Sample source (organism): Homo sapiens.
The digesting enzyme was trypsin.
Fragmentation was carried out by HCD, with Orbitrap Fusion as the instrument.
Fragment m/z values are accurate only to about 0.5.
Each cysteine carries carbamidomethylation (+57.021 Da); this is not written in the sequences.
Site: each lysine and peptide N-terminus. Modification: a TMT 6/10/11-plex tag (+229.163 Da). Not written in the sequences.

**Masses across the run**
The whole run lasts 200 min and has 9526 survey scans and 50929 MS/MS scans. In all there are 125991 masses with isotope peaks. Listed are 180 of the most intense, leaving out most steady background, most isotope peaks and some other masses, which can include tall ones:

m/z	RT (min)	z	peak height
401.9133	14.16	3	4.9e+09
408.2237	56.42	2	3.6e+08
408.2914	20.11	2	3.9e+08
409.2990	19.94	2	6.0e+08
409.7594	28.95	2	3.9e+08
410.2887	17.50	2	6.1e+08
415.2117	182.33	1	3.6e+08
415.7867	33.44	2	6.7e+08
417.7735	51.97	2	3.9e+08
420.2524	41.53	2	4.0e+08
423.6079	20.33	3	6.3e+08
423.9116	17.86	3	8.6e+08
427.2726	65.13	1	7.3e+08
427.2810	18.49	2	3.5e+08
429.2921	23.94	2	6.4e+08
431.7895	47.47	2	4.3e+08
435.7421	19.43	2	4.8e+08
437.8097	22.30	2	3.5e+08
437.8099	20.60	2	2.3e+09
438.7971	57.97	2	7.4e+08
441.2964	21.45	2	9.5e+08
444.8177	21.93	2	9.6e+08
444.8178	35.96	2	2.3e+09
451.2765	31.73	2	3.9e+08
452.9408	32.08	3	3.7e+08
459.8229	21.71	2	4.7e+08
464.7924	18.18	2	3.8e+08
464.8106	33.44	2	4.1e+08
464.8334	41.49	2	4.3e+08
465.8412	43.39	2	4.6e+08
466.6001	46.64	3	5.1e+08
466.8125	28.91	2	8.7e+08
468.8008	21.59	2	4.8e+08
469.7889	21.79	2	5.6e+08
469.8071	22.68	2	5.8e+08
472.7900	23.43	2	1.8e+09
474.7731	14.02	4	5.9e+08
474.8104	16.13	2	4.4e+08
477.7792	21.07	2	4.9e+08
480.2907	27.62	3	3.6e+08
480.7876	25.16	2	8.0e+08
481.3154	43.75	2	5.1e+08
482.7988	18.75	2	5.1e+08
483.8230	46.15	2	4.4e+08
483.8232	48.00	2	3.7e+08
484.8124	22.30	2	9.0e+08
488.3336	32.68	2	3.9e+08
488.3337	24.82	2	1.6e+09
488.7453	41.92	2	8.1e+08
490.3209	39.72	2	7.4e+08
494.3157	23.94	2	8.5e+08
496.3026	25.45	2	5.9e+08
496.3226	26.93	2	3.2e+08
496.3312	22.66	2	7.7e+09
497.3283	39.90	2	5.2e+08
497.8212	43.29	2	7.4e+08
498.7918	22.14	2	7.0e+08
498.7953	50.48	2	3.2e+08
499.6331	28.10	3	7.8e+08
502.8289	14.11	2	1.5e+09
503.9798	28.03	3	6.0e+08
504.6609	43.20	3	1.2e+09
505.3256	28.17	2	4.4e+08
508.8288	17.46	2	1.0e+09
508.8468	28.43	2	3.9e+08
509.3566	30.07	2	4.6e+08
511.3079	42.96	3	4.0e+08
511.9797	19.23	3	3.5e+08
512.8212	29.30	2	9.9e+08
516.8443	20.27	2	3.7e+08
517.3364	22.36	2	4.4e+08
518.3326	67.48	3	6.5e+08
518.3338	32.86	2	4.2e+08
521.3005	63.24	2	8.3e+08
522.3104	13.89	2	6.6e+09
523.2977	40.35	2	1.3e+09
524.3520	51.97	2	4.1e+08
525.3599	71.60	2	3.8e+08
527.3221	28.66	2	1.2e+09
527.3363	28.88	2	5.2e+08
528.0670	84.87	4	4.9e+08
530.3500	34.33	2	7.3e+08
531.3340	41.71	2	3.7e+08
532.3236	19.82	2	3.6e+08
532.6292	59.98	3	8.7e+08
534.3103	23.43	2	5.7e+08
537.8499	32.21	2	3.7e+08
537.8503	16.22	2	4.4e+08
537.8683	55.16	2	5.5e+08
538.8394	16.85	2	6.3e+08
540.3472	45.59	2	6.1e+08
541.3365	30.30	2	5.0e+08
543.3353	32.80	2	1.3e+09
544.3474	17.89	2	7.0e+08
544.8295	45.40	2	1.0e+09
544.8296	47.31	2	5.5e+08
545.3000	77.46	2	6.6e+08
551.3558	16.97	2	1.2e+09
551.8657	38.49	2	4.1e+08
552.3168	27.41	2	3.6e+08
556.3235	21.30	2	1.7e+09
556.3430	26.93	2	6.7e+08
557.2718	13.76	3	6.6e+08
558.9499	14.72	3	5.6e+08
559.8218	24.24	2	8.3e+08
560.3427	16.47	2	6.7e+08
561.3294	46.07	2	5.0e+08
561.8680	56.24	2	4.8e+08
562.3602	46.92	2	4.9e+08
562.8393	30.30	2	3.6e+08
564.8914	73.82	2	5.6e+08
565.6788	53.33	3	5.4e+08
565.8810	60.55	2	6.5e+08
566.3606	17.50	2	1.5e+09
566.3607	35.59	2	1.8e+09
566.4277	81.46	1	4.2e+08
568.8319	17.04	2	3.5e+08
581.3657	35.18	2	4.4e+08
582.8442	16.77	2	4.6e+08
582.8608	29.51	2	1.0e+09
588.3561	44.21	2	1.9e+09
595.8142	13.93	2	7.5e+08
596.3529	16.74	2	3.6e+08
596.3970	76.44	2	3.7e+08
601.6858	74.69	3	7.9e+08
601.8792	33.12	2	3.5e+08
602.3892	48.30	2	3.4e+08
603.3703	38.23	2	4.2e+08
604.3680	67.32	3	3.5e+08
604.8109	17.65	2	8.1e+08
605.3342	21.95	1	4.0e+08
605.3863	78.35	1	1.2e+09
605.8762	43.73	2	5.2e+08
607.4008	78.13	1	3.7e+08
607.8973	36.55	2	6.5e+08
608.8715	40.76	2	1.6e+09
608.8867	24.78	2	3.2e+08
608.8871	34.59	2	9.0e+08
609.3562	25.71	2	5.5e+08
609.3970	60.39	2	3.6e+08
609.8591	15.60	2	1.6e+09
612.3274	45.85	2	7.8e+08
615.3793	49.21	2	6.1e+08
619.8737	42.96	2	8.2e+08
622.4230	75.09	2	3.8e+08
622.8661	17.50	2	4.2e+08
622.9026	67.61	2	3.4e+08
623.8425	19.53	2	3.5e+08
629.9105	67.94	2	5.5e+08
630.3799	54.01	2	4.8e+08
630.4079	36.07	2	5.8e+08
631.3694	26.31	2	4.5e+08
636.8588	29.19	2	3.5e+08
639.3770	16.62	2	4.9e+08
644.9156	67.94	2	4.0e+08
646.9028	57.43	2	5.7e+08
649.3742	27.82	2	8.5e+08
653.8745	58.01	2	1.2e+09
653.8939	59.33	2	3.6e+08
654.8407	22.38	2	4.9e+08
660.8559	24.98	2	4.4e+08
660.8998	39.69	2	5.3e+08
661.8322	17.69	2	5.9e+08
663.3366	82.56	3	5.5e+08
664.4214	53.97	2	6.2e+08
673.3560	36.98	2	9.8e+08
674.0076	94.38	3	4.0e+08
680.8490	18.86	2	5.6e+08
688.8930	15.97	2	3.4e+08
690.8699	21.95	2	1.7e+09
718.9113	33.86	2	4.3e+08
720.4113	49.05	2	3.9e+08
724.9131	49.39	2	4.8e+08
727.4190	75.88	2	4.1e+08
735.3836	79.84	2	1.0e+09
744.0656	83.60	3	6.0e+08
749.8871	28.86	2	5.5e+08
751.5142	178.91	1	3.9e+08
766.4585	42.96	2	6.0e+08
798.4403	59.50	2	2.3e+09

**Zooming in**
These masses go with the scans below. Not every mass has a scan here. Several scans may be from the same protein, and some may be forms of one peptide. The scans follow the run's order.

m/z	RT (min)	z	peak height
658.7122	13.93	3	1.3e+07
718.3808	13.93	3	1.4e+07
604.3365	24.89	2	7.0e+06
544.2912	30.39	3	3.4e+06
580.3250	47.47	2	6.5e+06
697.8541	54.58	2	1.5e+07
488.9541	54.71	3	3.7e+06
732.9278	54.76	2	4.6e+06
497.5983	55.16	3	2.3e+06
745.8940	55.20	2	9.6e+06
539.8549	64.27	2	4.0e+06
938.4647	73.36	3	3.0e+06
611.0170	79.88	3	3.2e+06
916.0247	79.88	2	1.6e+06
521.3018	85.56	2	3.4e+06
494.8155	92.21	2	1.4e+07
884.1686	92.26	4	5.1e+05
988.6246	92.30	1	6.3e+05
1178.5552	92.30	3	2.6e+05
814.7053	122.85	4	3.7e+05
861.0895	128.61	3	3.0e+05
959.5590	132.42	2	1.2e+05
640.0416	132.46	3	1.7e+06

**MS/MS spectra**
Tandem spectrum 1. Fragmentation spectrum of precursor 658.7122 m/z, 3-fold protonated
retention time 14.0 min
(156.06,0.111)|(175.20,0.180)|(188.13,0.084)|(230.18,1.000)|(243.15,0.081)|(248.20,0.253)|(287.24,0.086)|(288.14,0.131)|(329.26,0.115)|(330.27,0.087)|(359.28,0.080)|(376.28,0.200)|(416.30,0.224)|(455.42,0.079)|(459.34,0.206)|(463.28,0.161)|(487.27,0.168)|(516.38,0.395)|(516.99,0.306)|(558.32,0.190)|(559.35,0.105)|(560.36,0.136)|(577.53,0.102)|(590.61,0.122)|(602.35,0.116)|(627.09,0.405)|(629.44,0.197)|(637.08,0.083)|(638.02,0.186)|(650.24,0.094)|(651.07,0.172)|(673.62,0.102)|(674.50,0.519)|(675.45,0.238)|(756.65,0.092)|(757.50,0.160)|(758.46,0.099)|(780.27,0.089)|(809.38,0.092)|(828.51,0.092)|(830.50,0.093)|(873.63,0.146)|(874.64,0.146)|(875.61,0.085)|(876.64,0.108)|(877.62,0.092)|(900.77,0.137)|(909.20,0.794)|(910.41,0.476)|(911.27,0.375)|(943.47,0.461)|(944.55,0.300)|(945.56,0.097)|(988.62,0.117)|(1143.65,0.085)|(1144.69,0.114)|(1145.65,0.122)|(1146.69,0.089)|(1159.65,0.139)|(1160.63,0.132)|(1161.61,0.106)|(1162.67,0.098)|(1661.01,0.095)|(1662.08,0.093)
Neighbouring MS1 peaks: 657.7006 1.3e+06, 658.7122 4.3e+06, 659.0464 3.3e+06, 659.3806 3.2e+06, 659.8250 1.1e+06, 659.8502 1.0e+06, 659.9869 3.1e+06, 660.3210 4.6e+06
Candidate: GEAAAQADKPNSK [99%]
Peak annotations: 287.24 (b1); 359.28 (y1-NH3); 376.28 (y1); 416.30 (b2); 459.34 (a3); 463.28 (y2); 487.27 (b3); 516.38 (y5²⁺); 558.32 (b4); 560.36 (y3-NH3); 629.44 (b5); 651.07 (b9²⁺); 673.62 (y8²⁺); 674.50 (y4); 675.45 (y4 isotope); 756.65 (b11²⁺); 757.50 (b6); 758.46 (b6 isotope); 780.27 (y11²⁺); 828.51 (b7); 943.47 (b8); 944.55 (b8 isotope)

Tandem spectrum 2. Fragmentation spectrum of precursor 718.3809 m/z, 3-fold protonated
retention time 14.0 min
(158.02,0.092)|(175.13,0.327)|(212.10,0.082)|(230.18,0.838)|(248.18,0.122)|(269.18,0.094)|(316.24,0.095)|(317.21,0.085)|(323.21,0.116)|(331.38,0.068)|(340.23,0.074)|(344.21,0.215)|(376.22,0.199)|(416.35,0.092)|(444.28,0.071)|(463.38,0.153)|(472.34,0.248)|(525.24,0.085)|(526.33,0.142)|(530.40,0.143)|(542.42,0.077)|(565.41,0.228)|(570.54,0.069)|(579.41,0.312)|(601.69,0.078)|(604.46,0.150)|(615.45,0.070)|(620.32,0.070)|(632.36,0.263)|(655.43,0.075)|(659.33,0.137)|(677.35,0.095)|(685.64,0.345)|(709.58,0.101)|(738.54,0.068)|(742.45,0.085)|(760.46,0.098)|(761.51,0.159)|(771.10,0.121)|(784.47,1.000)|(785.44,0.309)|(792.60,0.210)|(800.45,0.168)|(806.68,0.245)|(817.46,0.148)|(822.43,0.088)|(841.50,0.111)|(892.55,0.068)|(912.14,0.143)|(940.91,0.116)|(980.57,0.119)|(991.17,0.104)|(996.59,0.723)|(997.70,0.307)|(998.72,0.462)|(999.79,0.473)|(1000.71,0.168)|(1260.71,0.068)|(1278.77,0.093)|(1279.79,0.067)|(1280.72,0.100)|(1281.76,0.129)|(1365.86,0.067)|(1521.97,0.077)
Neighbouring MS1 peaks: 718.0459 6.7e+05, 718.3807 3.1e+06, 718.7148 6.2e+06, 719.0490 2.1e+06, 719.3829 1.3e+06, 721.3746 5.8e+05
Candidate: NQCPAKPDGGGAPNGVR [99%]
Peak annotations: 175.13 (y1); 316.24 (a1); 331.38 (y3); 344.21 (b1); 444.28 (a2); 472.34 (b2); 525.24 (y5-NH3); 542.42 (y5); 579.41 (b6²⁺); 604.46 (a3 or y16³⁺); 615.45 (b3-NH3); 632.36 (b3); 677.35 (y12²⁺); 685.64 (b8²⁺); 742.45 (b10²⁺); 761.51 (y14²⁺); 771.10 (b11²⁺); 784.47 (y9); 785.44 (y9 isotope); 800.45 (b5); 806.68 (b12²⁺); 841.50 (y15²⁺); 912.14 (b14²⁺); 940.91 (b15²⁺); 996.59 (y11); 997.70 (y11 isotope); 1521.97 (y14)

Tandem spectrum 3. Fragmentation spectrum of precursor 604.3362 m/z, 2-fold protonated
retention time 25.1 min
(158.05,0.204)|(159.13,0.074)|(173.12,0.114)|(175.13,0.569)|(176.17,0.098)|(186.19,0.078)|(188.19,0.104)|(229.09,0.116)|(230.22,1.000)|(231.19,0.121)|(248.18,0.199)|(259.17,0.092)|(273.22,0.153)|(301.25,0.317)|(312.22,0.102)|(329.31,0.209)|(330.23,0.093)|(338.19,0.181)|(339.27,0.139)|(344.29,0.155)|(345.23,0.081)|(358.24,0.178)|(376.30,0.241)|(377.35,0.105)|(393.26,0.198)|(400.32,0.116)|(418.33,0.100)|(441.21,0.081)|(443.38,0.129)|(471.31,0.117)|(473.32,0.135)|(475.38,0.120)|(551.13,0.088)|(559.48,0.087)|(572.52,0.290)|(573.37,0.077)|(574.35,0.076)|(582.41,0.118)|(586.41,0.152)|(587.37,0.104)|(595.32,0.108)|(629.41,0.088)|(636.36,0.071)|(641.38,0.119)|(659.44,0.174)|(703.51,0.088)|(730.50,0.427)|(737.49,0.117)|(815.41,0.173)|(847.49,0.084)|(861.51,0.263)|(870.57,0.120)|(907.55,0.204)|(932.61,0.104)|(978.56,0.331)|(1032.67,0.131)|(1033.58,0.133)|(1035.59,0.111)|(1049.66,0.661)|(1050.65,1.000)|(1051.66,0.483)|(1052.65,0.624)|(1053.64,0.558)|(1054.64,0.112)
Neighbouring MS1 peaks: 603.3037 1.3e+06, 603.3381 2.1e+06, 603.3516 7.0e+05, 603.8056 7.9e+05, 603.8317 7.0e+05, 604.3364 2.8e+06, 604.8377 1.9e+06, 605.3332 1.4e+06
Candidate: AGITSAMATR [99%]
Peak annotations: 175.13 (y1); 259.17 (y2-NH3); 273.22 (a1); 301.25 (b1); 358.24 (b2); 443.38 (a3); 471.31 (b3); 572.52 (b4); 573.37 (b4 isotope); 595.32 (prec-H2O²⁺); 636.36 (y6); 641.38 (b5-H2O); 659.44 (b5); 730.50 (b6); 737.49 (y7); 861.51 (b7); 907.55 (y9); 932.61 (b8); 1033.58 (b9)

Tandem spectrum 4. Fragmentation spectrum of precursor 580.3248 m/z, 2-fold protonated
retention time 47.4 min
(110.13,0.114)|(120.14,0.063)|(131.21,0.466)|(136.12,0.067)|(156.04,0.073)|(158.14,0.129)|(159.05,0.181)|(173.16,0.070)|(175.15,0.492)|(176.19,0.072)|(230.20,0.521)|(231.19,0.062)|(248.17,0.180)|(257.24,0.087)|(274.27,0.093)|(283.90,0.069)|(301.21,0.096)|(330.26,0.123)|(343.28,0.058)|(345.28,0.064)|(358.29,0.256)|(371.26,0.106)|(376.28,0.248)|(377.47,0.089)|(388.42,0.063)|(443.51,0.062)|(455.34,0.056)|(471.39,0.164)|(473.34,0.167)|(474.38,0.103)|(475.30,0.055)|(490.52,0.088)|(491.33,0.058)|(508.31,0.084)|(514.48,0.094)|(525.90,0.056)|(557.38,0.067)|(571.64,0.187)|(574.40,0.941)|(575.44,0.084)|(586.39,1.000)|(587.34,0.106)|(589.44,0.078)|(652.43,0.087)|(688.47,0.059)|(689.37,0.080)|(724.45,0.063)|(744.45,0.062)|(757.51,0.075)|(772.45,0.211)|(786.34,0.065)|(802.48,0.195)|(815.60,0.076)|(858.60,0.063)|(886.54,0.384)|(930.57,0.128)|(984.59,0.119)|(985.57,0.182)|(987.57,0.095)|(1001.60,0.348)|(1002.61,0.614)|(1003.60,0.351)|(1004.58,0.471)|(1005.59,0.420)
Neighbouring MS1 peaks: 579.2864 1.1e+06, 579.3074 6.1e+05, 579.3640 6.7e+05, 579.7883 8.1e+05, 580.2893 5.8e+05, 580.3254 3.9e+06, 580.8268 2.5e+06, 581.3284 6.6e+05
Candidate: QLDWNVR [99%]
Peak annotations: 158.14 (y1-NH3); 159.05 (Imm-W); 175.15 (y1); 257.24 (y2-NH3); 274.27 (y2); 330.26 (a1); 345.28 (y5²⁺); 358.29 (b1); 371.26 (y3-NH3); 388.42 (y3); 443.51 (a2); 471.39 (b2); 557.38 (y4-NH3); 571.64 (prec-H2O²⁺); 574.40 (y4); 575.44 (y4 isotope); 586.39 (b3); 587.34 (b3 isotope); 689.37 (y5); 744.45 (a4); 772.45 (b4); 802.48 (y6); 858.60 (a5); 886.54 (b5); 985.57 (b6)

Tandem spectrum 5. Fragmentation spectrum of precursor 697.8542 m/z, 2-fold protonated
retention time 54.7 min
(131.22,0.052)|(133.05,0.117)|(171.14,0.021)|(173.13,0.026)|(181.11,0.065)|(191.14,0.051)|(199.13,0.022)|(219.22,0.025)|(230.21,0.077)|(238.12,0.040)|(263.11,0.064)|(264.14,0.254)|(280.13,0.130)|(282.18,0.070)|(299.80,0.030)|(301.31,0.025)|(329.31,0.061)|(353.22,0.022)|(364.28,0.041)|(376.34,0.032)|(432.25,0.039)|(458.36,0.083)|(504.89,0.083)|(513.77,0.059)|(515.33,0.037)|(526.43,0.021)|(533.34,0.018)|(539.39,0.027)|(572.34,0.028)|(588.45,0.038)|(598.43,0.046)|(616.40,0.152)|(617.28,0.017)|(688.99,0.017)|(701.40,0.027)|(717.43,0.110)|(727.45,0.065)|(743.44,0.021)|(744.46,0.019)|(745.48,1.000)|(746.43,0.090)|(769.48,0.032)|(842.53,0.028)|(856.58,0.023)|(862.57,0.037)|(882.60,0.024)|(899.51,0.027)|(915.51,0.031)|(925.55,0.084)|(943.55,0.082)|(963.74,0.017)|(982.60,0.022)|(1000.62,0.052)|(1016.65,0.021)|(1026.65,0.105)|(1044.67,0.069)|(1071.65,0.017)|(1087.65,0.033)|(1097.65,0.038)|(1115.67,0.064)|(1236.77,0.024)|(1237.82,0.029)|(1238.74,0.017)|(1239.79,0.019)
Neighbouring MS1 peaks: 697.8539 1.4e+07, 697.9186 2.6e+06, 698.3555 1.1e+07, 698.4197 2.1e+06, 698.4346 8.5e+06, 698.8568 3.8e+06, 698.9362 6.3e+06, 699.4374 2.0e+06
Candidate: VEGTEPTTAFN [99%]
Peak annotations: 133.05 (y1); 263.11 (y2-NH3); 280.13 (y2); 301.31 (a1); 329.31 (b1); 458.36 (b2); 515.33 (b3); 588.45 (a4); 598.43 (b4-H2O); 616.40 (b4); 617.28 (b4 isotope); 717.43 (a5); 727.45 (b5-H2O); 745.48 (b5); 746.43 (b5 isotope); 842.53 (b6); 925.55 (b7-H2O); 943.55 (b7); 1016.65 (a8); 1026.65 (b8-H2O); 1044.67 (b8); 1087.65 (a9); 1097.65 (b9-H2O); 1115.67 (b9)

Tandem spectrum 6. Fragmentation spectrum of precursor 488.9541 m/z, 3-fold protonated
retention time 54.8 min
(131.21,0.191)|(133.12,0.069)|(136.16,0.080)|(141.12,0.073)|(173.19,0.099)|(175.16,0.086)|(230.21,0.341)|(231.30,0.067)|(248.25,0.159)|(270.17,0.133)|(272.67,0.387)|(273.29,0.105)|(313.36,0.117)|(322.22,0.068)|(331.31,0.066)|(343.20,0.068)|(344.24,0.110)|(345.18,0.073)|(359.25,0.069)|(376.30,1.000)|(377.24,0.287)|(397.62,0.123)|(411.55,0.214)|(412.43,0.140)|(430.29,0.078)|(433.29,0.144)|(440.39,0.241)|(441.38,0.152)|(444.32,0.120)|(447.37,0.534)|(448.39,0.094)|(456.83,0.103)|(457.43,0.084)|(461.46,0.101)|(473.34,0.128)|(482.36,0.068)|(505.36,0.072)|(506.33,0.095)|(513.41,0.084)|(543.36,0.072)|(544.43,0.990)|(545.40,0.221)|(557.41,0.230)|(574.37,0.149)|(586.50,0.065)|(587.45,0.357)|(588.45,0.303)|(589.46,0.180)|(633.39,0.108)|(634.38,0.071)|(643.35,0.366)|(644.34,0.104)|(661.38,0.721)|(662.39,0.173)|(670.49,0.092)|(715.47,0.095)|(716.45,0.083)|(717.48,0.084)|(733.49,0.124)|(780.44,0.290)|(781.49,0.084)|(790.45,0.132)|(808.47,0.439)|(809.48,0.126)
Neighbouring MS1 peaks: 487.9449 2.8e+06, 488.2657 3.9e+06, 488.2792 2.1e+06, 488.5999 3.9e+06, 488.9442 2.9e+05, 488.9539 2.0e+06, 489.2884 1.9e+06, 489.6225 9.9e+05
Candidate: NETSFLPAK [99%]
Peak annotations: 272.67 (y3²⁺); 322.22 (b4-H2O²⁺); 331.31 (b4²⁺); 344.24 (b1); 359.25 (y1-NH3); 376.30 (y1); 377.24 (y1 isotope); 430.29 (y2-NH3); 447.37 (y2); 448.39 (y2 isotope); 461.46 (b6²⁺); 473.34 (b2); 544.43 (y3); 574.37 (b3); 643.35 (b4-H2O); 644.34 (b4-H2O isotope); 661.38 (b4); 662.39 (b4 isotope); 790.45 (b5-H2O); 808.47 (b5); 809.48 (b5 isotope)

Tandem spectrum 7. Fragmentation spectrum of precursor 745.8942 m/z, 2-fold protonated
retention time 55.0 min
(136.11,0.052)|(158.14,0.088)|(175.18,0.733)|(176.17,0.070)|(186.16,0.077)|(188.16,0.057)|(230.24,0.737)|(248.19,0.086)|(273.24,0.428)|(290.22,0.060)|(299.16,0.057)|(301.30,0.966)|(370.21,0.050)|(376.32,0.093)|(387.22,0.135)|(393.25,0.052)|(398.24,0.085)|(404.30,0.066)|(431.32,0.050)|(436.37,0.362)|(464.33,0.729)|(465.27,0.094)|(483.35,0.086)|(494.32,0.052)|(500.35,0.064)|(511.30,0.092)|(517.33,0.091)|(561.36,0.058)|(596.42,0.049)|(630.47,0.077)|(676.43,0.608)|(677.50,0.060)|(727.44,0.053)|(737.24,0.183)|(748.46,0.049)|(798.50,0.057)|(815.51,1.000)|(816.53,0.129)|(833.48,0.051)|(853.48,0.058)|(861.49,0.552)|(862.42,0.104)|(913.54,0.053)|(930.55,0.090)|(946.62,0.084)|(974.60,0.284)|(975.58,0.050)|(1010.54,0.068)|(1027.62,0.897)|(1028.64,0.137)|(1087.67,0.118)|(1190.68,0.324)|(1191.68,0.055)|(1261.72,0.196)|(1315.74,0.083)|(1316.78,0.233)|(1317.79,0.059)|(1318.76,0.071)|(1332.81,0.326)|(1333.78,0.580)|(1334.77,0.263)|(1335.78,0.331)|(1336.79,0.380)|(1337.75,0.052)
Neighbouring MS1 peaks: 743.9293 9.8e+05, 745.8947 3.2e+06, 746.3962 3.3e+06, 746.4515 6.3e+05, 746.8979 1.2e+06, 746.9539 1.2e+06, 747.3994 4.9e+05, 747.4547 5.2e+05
Candidate: AYPDANLLNDR [99%]
Peak annotations: 136.11 (Imm-Y); 158.14 (y1-NH3); 175.18 (y1); 273.24 (a1); 290.22 (y2); 301.30 (b1); 387.22 (y3-NH3); 404.30 (y3); 436.37 (a2); 464.33 (b2); 465.27 (b2 isotope); 500.35 (y4-NH3); 517.33 (y4); 561.36 (b3); 630.47 (y5); 676.43 (b4); 677.50 (b4 isotope); 727.44 (y6-NH3); 737.24 (prec-H2O²⁺); 798.50 (y7-NH3); 815.51 (y7); 816.53 (y7 isotope); 833.48 (a6); 861.49 (b6); 862.42 (b6 isotope); 913.54 (y8-NH3); 930.55 (y8); 946.62 (a7); 974.60 (b7); 975.58 (b7 isotope); 1010.54 (y9-NH3); 1027.62 (y9); 1028.64 (y9 isotope); 1087.67 (b8); 1190.68 (y10); 1191.68 (y10 isotope); 1316.78 (b10); 1317.79 (b10 isotope)

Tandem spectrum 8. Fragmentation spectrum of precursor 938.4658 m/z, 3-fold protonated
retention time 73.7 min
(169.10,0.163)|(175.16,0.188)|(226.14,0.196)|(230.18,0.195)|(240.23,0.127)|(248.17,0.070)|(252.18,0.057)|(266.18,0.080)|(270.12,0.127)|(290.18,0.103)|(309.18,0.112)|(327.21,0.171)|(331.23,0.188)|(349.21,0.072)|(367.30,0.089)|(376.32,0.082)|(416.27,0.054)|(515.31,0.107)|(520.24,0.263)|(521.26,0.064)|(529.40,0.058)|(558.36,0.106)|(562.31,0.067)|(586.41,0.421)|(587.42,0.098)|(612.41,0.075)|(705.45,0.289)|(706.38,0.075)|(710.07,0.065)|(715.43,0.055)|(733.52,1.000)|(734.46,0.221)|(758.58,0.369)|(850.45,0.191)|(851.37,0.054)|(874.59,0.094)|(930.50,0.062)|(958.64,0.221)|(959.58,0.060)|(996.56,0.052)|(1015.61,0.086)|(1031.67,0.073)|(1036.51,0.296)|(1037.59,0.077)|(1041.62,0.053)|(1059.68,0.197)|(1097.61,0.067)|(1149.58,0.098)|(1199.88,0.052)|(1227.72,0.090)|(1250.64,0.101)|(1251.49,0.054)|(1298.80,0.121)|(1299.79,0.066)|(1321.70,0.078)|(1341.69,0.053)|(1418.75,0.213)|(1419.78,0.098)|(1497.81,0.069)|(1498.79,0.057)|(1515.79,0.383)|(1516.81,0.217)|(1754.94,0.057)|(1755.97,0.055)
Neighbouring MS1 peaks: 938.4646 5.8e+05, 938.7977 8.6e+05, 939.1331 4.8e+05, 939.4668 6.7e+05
Candidate: TPSAFPQTPAAPPATLGEGSADTEDR [99%]
Peak annotations: 175.16 (y1); 290.18 (y2); 331.23 (b1); 367.30 (b5²⁺); 515.31 (b3); 520.24 (y4); 521.26 (y4 isotope); 558.36 (a4); 586.41 (b4); 587.42 (b4 isotope); 705.45 (a5); 710.07 (y14²⁺); 715.43 (b5-H2O); 733.52 (b5); 734.46 (b5 isotope); 758.58 (y15²⁺); 850.45 (y8); 851.37 (y8 isotope); 958.64 (b7); 959.58 (b7 isotope); 1031.67 (a8); 1036.51 (y10); 1037.59 (y10 isotope); 1059.68 (b8); 1149.58 (y11); 1227.72 (b10); 1250.64 (y12); 1251.49 (y12 isotope); 1298.80 (b11); 1299.79 (b11 isotope); 1321.70 (y13); 1418.75 (y14); 1419.78 (y14 isotope); 1497.81 (y15-H2O); 1515.79 (y15); 1516.81 (y15 isotope); 1754.94 (y18); 1755.97 (y18 isotope)

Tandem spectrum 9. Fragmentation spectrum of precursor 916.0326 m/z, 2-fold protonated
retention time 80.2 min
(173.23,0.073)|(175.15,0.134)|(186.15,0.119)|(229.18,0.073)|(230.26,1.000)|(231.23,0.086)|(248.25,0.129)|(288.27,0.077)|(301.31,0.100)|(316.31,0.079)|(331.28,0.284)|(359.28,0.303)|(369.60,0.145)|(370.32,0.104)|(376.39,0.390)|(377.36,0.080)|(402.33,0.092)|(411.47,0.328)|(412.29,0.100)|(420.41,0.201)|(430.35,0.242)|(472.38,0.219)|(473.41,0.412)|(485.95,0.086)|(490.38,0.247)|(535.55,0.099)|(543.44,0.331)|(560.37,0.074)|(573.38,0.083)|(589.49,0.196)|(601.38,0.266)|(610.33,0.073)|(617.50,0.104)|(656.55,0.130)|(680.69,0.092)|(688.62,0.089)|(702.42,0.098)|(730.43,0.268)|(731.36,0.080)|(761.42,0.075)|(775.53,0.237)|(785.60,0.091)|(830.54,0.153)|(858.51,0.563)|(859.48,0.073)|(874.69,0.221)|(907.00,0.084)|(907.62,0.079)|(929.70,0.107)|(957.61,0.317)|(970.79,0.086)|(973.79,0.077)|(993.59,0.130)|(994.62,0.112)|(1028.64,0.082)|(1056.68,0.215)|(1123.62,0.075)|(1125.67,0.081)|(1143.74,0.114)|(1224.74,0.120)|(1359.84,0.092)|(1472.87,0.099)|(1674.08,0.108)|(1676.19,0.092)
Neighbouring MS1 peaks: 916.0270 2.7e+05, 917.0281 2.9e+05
Candidate: ELEEQVVSVVNK [99%]
Peak annotations: 331.28 (a1); 359.28 (b1); 376.39 (y1); 377.36 (y1 isotope); 472.38 (b2); 473.41 (y2-NH3); 490.38 (y2); 573.38 (a3); 589.49 (y3); 601.38 (b3); 680.69 (y10²⁺); 688.62 (y4); 702.42 (a4); 730.43 (b4); 731.36 (b4 isotope); 775.53 (y5); 830.54 (a5); 858.51 (b5); 859.48 (b5 isotope); 874.69 (y6); 907.00 (prec-H2O²⁺); 957.61 (b6); 973.79 (y7); 1028.64 (a7); 1056.68 (b7); 1125.67 (b8-H2O); 1143.74 (b8); 1224.74 (b9-H2O); 1359.84 (y10); 1472.87 (y11)

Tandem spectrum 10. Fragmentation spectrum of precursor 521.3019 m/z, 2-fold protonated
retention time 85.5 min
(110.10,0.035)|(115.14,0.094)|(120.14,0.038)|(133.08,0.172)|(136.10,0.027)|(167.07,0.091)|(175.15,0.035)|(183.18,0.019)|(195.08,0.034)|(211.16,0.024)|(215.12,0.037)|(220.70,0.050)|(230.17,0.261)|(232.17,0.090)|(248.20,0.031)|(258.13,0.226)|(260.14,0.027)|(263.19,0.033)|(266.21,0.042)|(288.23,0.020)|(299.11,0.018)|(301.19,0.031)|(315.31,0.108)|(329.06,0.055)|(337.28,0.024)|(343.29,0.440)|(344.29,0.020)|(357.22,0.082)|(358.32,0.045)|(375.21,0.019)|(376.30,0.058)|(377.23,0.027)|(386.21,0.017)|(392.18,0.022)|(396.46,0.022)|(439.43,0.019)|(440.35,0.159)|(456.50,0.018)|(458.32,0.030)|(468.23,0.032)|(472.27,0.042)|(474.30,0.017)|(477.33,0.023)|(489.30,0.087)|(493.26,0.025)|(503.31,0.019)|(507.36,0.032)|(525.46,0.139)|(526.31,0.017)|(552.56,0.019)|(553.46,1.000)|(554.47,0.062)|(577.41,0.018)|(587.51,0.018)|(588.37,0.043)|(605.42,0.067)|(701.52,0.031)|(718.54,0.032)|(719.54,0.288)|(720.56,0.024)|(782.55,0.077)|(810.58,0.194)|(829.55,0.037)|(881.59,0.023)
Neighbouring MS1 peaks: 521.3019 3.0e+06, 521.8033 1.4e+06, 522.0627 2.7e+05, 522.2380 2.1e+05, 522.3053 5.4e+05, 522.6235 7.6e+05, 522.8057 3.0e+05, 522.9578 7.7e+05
Candidate: IPIPCVN [99%]
Peak annotations: 115.14 (y1-H2O); 133.08 (y1); 215.12 (y2-NH3); 232.17 (y2); 315.31 (a1); 343.29 (b1); 392.18 (y3); 440.35 (b2); 472.27 (y4-NH3); 489.30 (y4); 525.46 (a3); 553.46 (b3); 554.47 (b3 isotope); 782.55 (a5); 810.58 (b5); 881.59 (a6)

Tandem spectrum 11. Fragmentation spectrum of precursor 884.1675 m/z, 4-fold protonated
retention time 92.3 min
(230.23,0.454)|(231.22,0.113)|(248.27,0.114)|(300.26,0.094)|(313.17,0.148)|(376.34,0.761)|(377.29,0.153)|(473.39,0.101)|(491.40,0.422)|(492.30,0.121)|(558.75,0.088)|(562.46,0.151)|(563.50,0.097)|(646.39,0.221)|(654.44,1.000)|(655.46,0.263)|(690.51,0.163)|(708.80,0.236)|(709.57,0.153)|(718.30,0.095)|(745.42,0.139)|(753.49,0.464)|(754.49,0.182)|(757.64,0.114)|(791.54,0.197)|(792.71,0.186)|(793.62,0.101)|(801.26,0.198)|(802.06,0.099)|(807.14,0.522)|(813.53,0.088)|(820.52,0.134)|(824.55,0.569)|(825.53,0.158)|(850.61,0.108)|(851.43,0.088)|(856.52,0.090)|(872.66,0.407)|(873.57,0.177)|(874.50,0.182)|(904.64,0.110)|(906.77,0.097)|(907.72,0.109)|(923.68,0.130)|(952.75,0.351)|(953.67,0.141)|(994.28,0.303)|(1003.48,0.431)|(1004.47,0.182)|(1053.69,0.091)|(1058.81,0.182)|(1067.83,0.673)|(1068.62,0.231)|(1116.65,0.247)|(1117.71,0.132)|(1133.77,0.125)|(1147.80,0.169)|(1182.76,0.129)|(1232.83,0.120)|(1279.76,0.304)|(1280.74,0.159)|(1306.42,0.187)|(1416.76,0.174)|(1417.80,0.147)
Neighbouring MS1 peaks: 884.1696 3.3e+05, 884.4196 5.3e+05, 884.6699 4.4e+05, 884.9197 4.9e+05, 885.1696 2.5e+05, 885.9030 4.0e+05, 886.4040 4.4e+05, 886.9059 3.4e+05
Candidate: AETDVEEIYHPVMCTECSTEVAVYDK [99%]
Peak annotations: 376.34 (y1); 377.29 (y1 isotope); 473.39 (y2-H2O); 491.40 (y2); 492.30 (y2 isotope); 646.39 (b4); 654.44 (y3); 655.46 (y3 isotope); 745.42 (b5); 753.49 (y4); 754.49 (y4 isotope); 757.64 (b11²⁺); 807.14 (b12²⁺ or y18³⁺); 824.55 (y5); 825.53 (y5 isotope); 856.52 (b6-H2O); 872.66 (b13²⁺); 874.50 (b6); 923.68 (y6); 952.75 (b14²⁺); 994.28 (b15-H2O²⁺); 1067.83 (b16²⁺); 1116.65 (b8); 1117.71 (b8 isotope); 1147.80 (b17²⁺); 1232.83 (b19-H2O²⁺); 1279.76 (b9); 1280.74 (b9 isotope); 1306.42 (b20²⁺); 1416.76 (b10); 1417.80 (b10 isotope)

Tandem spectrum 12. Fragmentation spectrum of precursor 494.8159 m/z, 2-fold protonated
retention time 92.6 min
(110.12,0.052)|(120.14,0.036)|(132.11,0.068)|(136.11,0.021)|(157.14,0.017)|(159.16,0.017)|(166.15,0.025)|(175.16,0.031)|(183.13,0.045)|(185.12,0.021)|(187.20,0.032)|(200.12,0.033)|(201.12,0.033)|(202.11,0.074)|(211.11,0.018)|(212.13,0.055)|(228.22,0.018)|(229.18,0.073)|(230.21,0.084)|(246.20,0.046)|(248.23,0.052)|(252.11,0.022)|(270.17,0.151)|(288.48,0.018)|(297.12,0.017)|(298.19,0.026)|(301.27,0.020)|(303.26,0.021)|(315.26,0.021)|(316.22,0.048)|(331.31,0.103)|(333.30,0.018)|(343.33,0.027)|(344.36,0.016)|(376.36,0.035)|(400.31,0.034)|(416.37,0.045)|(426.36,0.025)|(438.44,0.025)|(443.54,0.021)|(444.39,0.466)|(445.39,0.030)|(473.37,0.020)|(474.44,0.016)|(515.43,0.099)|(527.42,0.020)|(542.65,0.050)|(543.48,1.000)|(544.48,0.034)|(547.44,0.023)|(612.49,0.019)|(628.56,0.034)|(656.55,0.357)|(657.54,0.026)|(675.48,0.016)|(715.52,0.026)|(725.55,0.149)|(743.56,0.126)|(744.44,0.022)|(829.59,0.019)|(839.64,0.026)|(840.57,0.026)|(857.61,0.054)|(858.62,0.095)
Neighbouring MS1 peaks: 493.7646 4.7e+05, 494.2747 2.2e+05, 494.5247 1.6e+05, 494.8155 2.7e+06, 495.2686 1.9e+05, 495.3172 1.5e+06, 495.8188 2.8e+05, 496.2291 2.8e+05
Candidate: TLVLSNL [99%]
Peak annotations: 132.11 (y1); 229.18 (y2-NH3); 246.20 (y2); 303.26 (a1); 315.26 (y3-H2O); 316.22 (y3-NH3); 331.31 (b1); 333.30 (y3); 416.37 (a2); 426.36 (b2-H2O); 444.39 (b2); 445.39 (b2 isotope); 515.43 (a3); 527.42 (y5-H2O); 543.48 (b3); 544.48 (b3 isotope); 628.56 (a4); 656.55 (b4); 657.54 (b4 isotope); 715.52 (a5); 725.55 (b5-H2O); 743.56 (b5); 744.44 (b5 isotope); 839.64 (b6-H2O); 840.57 (b6-NH3); 857.61 (b6)

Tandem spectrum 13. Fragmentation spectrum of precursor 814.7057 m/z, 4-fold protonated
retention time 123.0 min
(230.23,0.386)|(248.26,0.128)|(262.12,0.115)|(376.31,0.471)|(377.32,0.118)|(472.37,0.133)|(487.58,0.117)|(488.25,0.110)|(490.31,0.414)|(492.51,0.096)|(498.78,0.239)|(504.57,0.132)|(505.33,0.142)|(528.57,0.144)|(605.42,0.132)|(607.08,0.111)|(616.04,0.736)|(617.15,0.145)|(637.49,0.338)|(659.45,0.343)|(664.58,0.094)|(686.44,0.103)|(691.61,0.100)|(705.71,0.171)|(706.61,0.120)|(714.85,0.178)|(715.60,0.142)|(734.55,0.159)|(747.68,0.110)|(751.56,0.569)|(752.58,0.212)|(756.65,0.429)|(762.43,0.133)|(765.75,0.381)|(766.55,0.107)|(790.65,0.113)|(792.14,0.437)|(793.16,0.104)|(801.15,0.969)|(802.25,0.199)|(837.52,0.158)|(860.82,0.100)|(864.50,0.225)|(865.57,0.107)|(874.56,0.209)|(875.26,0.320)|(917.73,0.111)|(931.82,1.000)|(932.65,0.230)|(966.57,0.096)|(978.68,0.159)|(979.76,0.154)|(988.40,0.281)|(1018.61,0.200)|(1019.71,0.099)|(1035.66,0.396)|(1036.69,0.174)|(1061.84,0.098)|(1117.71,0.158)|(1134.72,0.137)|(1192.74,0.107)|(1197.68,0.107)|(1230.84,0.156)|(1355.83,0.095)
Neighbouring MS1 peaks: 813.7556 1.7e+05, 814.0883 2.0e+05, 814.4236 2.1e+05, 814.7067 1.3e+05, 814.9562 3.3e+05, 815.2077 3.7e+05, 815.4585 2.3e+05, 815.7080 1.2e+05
Candidate: QKVEGTEPTTAFNLFVGNLNFNK [99%]
Peak annotations: 376.31 (y1); 377.32 (y1 isotope); 472.37 (y2-H2O or b4²⁺); 490.31 (y2); 616.04 (b7²⁺); 637.49 (y3); 664.58 (b8²⁺); 715.60 (b2); 734.55 (y4-NH3); 751.56 (y4); 752.58 (y4 isotope); 765.75 (b10²⁺); 792.14 (b11-H2O²⁺); 801.15 (b11²⁺); 864.50 (y5); 865.57 (y5 isotope); 874.56 (b12²⁺); 931.82 (b13²⁺); 978.68 (y6); 988.40 (b14²⁺); 1018.61 (y7-NH3); 1019.71 (y7-NH3 isotope); 1035.66 (y7); 1036.69 (y7 isotope); 1061.84 (b15²⁺); 1117.71 (y8-NH3); 1134.72 (y8); 1230.84 (b7)

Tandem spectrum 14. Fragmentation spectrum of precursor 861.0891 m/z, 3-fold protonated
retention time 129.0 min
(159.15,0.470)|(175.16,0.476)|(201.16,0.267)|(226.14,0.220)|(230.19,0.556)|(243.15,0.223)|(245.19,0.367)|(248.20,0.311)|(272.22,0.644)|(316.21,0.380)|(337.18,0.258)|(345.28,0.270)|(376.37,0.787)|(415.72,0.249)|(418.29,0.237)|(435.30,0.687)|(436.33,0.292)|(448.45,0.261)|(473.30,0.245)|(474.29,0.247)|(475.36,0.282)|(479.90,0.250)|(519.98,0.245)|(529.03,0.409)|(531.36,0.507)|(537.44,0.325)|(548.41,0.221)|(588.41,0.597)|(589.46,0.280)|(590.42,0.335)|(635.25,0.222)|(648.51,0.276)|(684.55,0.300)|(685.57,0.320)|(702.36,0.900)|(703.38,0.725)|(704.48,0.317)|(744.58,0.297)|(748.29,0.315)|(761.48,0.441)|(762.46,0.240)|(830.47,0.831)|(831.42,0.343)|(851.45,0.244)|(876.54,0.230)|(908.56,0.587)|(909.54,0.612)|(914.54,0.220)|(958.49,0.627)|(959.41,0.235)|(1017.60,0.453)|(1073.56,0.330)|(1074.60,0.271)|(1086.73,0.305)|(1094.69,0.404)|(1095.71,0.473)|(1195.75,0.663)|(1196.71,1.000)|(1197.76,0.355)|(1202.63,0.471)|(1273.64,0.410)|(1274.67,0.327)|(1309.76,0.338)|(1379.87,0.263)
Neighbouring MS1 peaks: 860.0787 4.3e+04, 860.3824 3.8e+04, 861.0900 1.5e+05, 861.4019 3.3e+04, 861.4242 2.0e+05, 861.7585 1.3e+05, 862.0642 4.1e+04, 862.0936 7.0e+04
Candidate: DEGGNQQDEAITWFNVIYPR [99%]
Peak annotations: 159.15 (Imm-W); 175.16 (y1); 272.22 (y2); 345.28 (b1); 415.72 (b6²⁺); 418.29 (y3-NH3); 435.30 (y3); 474.29 (b2); 479.90 (b7²⁺); 531.36 (b3); 548.41 (y4); 588.41 (b4); 589.46 (b4 isotope); 702.36 (b5); 744.58 (b12²⁺); 761.48 (y6); 762.46 (y6 isotope); 830.47 (b6); 831.42 (b6 isotope); 876.54 (y14²⁺); 908.56 (y7); 958.49 (b7); 959.41 (b7 isotope); 1017.60 (b16²⁺); 1073.56 (b8); 1074.60 (b8 isotope); 1094.69 (y8); 1195.75 (y9); 1202.63 (b9); 1273.64 (b10); 1274.67 (b10 isotope); 1379.87 (y11)

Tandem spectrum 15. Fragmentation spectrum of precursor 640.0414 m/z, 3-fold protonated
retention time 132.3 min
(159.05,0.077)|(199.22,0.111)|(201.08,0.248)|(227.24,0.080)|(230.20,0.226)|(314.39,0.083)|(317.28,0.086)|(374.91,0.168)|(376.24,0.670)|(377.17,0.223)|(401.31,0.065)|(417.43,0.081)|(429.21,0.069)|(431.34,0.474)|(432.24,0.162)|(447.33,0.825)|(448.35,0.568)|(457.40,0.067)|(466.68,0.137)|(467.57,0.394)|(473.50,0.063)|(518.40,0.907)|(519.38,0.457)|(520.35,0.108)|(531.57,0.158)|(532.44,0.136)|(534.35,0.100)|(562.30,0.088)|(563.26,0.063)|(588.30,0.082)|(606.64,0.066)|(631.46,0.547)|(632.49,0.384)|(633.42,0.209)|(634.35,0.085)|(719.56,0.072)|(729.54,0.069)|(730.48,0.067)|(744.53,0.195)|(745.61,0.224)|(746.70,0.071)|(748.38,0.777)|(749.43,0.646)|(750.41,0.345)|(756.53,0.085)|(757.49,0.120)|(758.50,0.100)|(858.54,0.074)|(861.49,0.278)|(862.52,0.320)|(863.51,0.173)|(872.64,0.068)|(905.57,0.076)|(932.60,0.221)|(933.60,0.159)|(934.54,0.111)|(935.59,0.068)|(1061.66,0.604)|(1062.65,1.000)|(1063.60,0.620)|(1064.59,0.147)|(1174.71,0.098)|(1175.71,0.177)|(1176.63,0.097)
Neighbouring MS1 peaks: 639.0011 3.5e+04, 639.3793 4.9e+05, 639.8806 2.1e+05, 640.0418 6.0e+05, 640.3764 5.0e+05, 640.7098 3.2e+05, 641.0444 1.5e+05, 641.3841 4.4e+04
Candidate: SGCVDIAEILLAAK [99%]
Peak annotations: 317.28 (b1); 374.91 (b5²⁺); 376.24 (y1); 377.17 (y1 isotope); 431.34 (b6²⁺); 447.33 (y2); 466.68 (b7²⁺); 518.40 (y3); 531.57 (b8²⁺); 534.35 (b3); 588.30 (b9²⁺); 631.46 (y4); 744.53 (y5); 748.38 (b5); 861.49 (b6); 932.60 (b7); 933.60 (b7 isotope); 1061.66 (b8); 1174.71 (b9)

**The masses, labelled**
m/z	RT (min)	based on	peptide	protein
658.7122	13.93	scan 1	GEAAAQADKPNSK	ING1
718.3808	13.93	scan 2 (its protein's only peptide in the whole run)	NQCPAKPDGGGAPNGVR	SGPP1 (rests on one peptide)
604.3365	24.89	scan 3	AGITSAMATR	UNC13B
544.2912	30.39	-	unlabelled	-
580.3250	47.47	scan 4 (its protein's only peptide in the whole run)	QLDWNVR	CERS5 (rests on one peptide)
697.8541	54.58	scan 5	VEGTEPTTAFN	NCL
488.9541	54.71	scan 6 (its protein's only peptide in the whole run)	NETSFLPAK	DDX31 (rests on one peptide)
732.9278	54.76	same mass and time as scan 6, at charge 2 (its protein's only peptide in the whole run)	NETSFLPAK	DDX31 (rests on one peptide)
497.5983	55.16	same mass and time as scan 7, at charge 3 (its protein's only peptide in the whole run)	AYPDANLLNDR	CCND1 (rests on one peptide)
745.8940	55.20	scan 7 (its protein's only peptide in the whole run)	AYPDANLLNDR	CCND1 (rests on one peptide)
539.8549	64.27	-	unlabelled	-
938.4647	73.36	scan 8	TPSAFPQTPAAPPATLGEGSADTEDR	EHMT1
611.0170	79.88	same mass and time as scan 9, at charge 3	ELEEQVVSVVNK	TRAPPC8
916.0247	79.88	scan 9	ELEEQVVSVVNK	TRAPPC8
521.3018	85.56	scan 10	IPIPCVN	EHMT1
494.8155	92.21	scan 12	TLVLSNL	NCL
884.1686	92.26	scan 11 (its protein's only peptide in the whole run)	AETDVEEIYHPVMCTECSTEVAVYDK	EAPP (rests on one peptide)
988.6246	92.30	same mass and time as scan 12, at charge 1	TLVLSNL	NCL
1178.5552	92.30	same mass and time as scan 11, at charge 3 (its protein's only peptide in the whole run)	AETDVEEIYHPVMCTECSTEVAVYDK	EAPP (rests on one peptide)
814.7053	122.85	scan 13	QKVEGTEPTTAFNLFVGNLNFNK	NCL
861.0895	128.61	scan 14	DEGGNQQDEAITWFNVIYPR	JMJD6
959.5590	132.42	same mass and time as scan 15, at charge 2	SGCVDIAEILLAAK	EHMT1
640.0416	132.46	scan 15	SGCVDIAEILLAAK	EHMT1

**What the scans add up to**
- Scans 5, 12 and 13: 3 peptides of Nucleolin (NCL, P19338). These scans cover residues 296-318 and 487-493 of its 710 residues.
- Scans 8, 10 and 15: 3 peptides of Histone-lysine N-methyltransferase EHMT1 (EHMT1, Q9H9B1). These scans cover residues 164-189, 916-929 and 1021-1027 of its 1298 residues.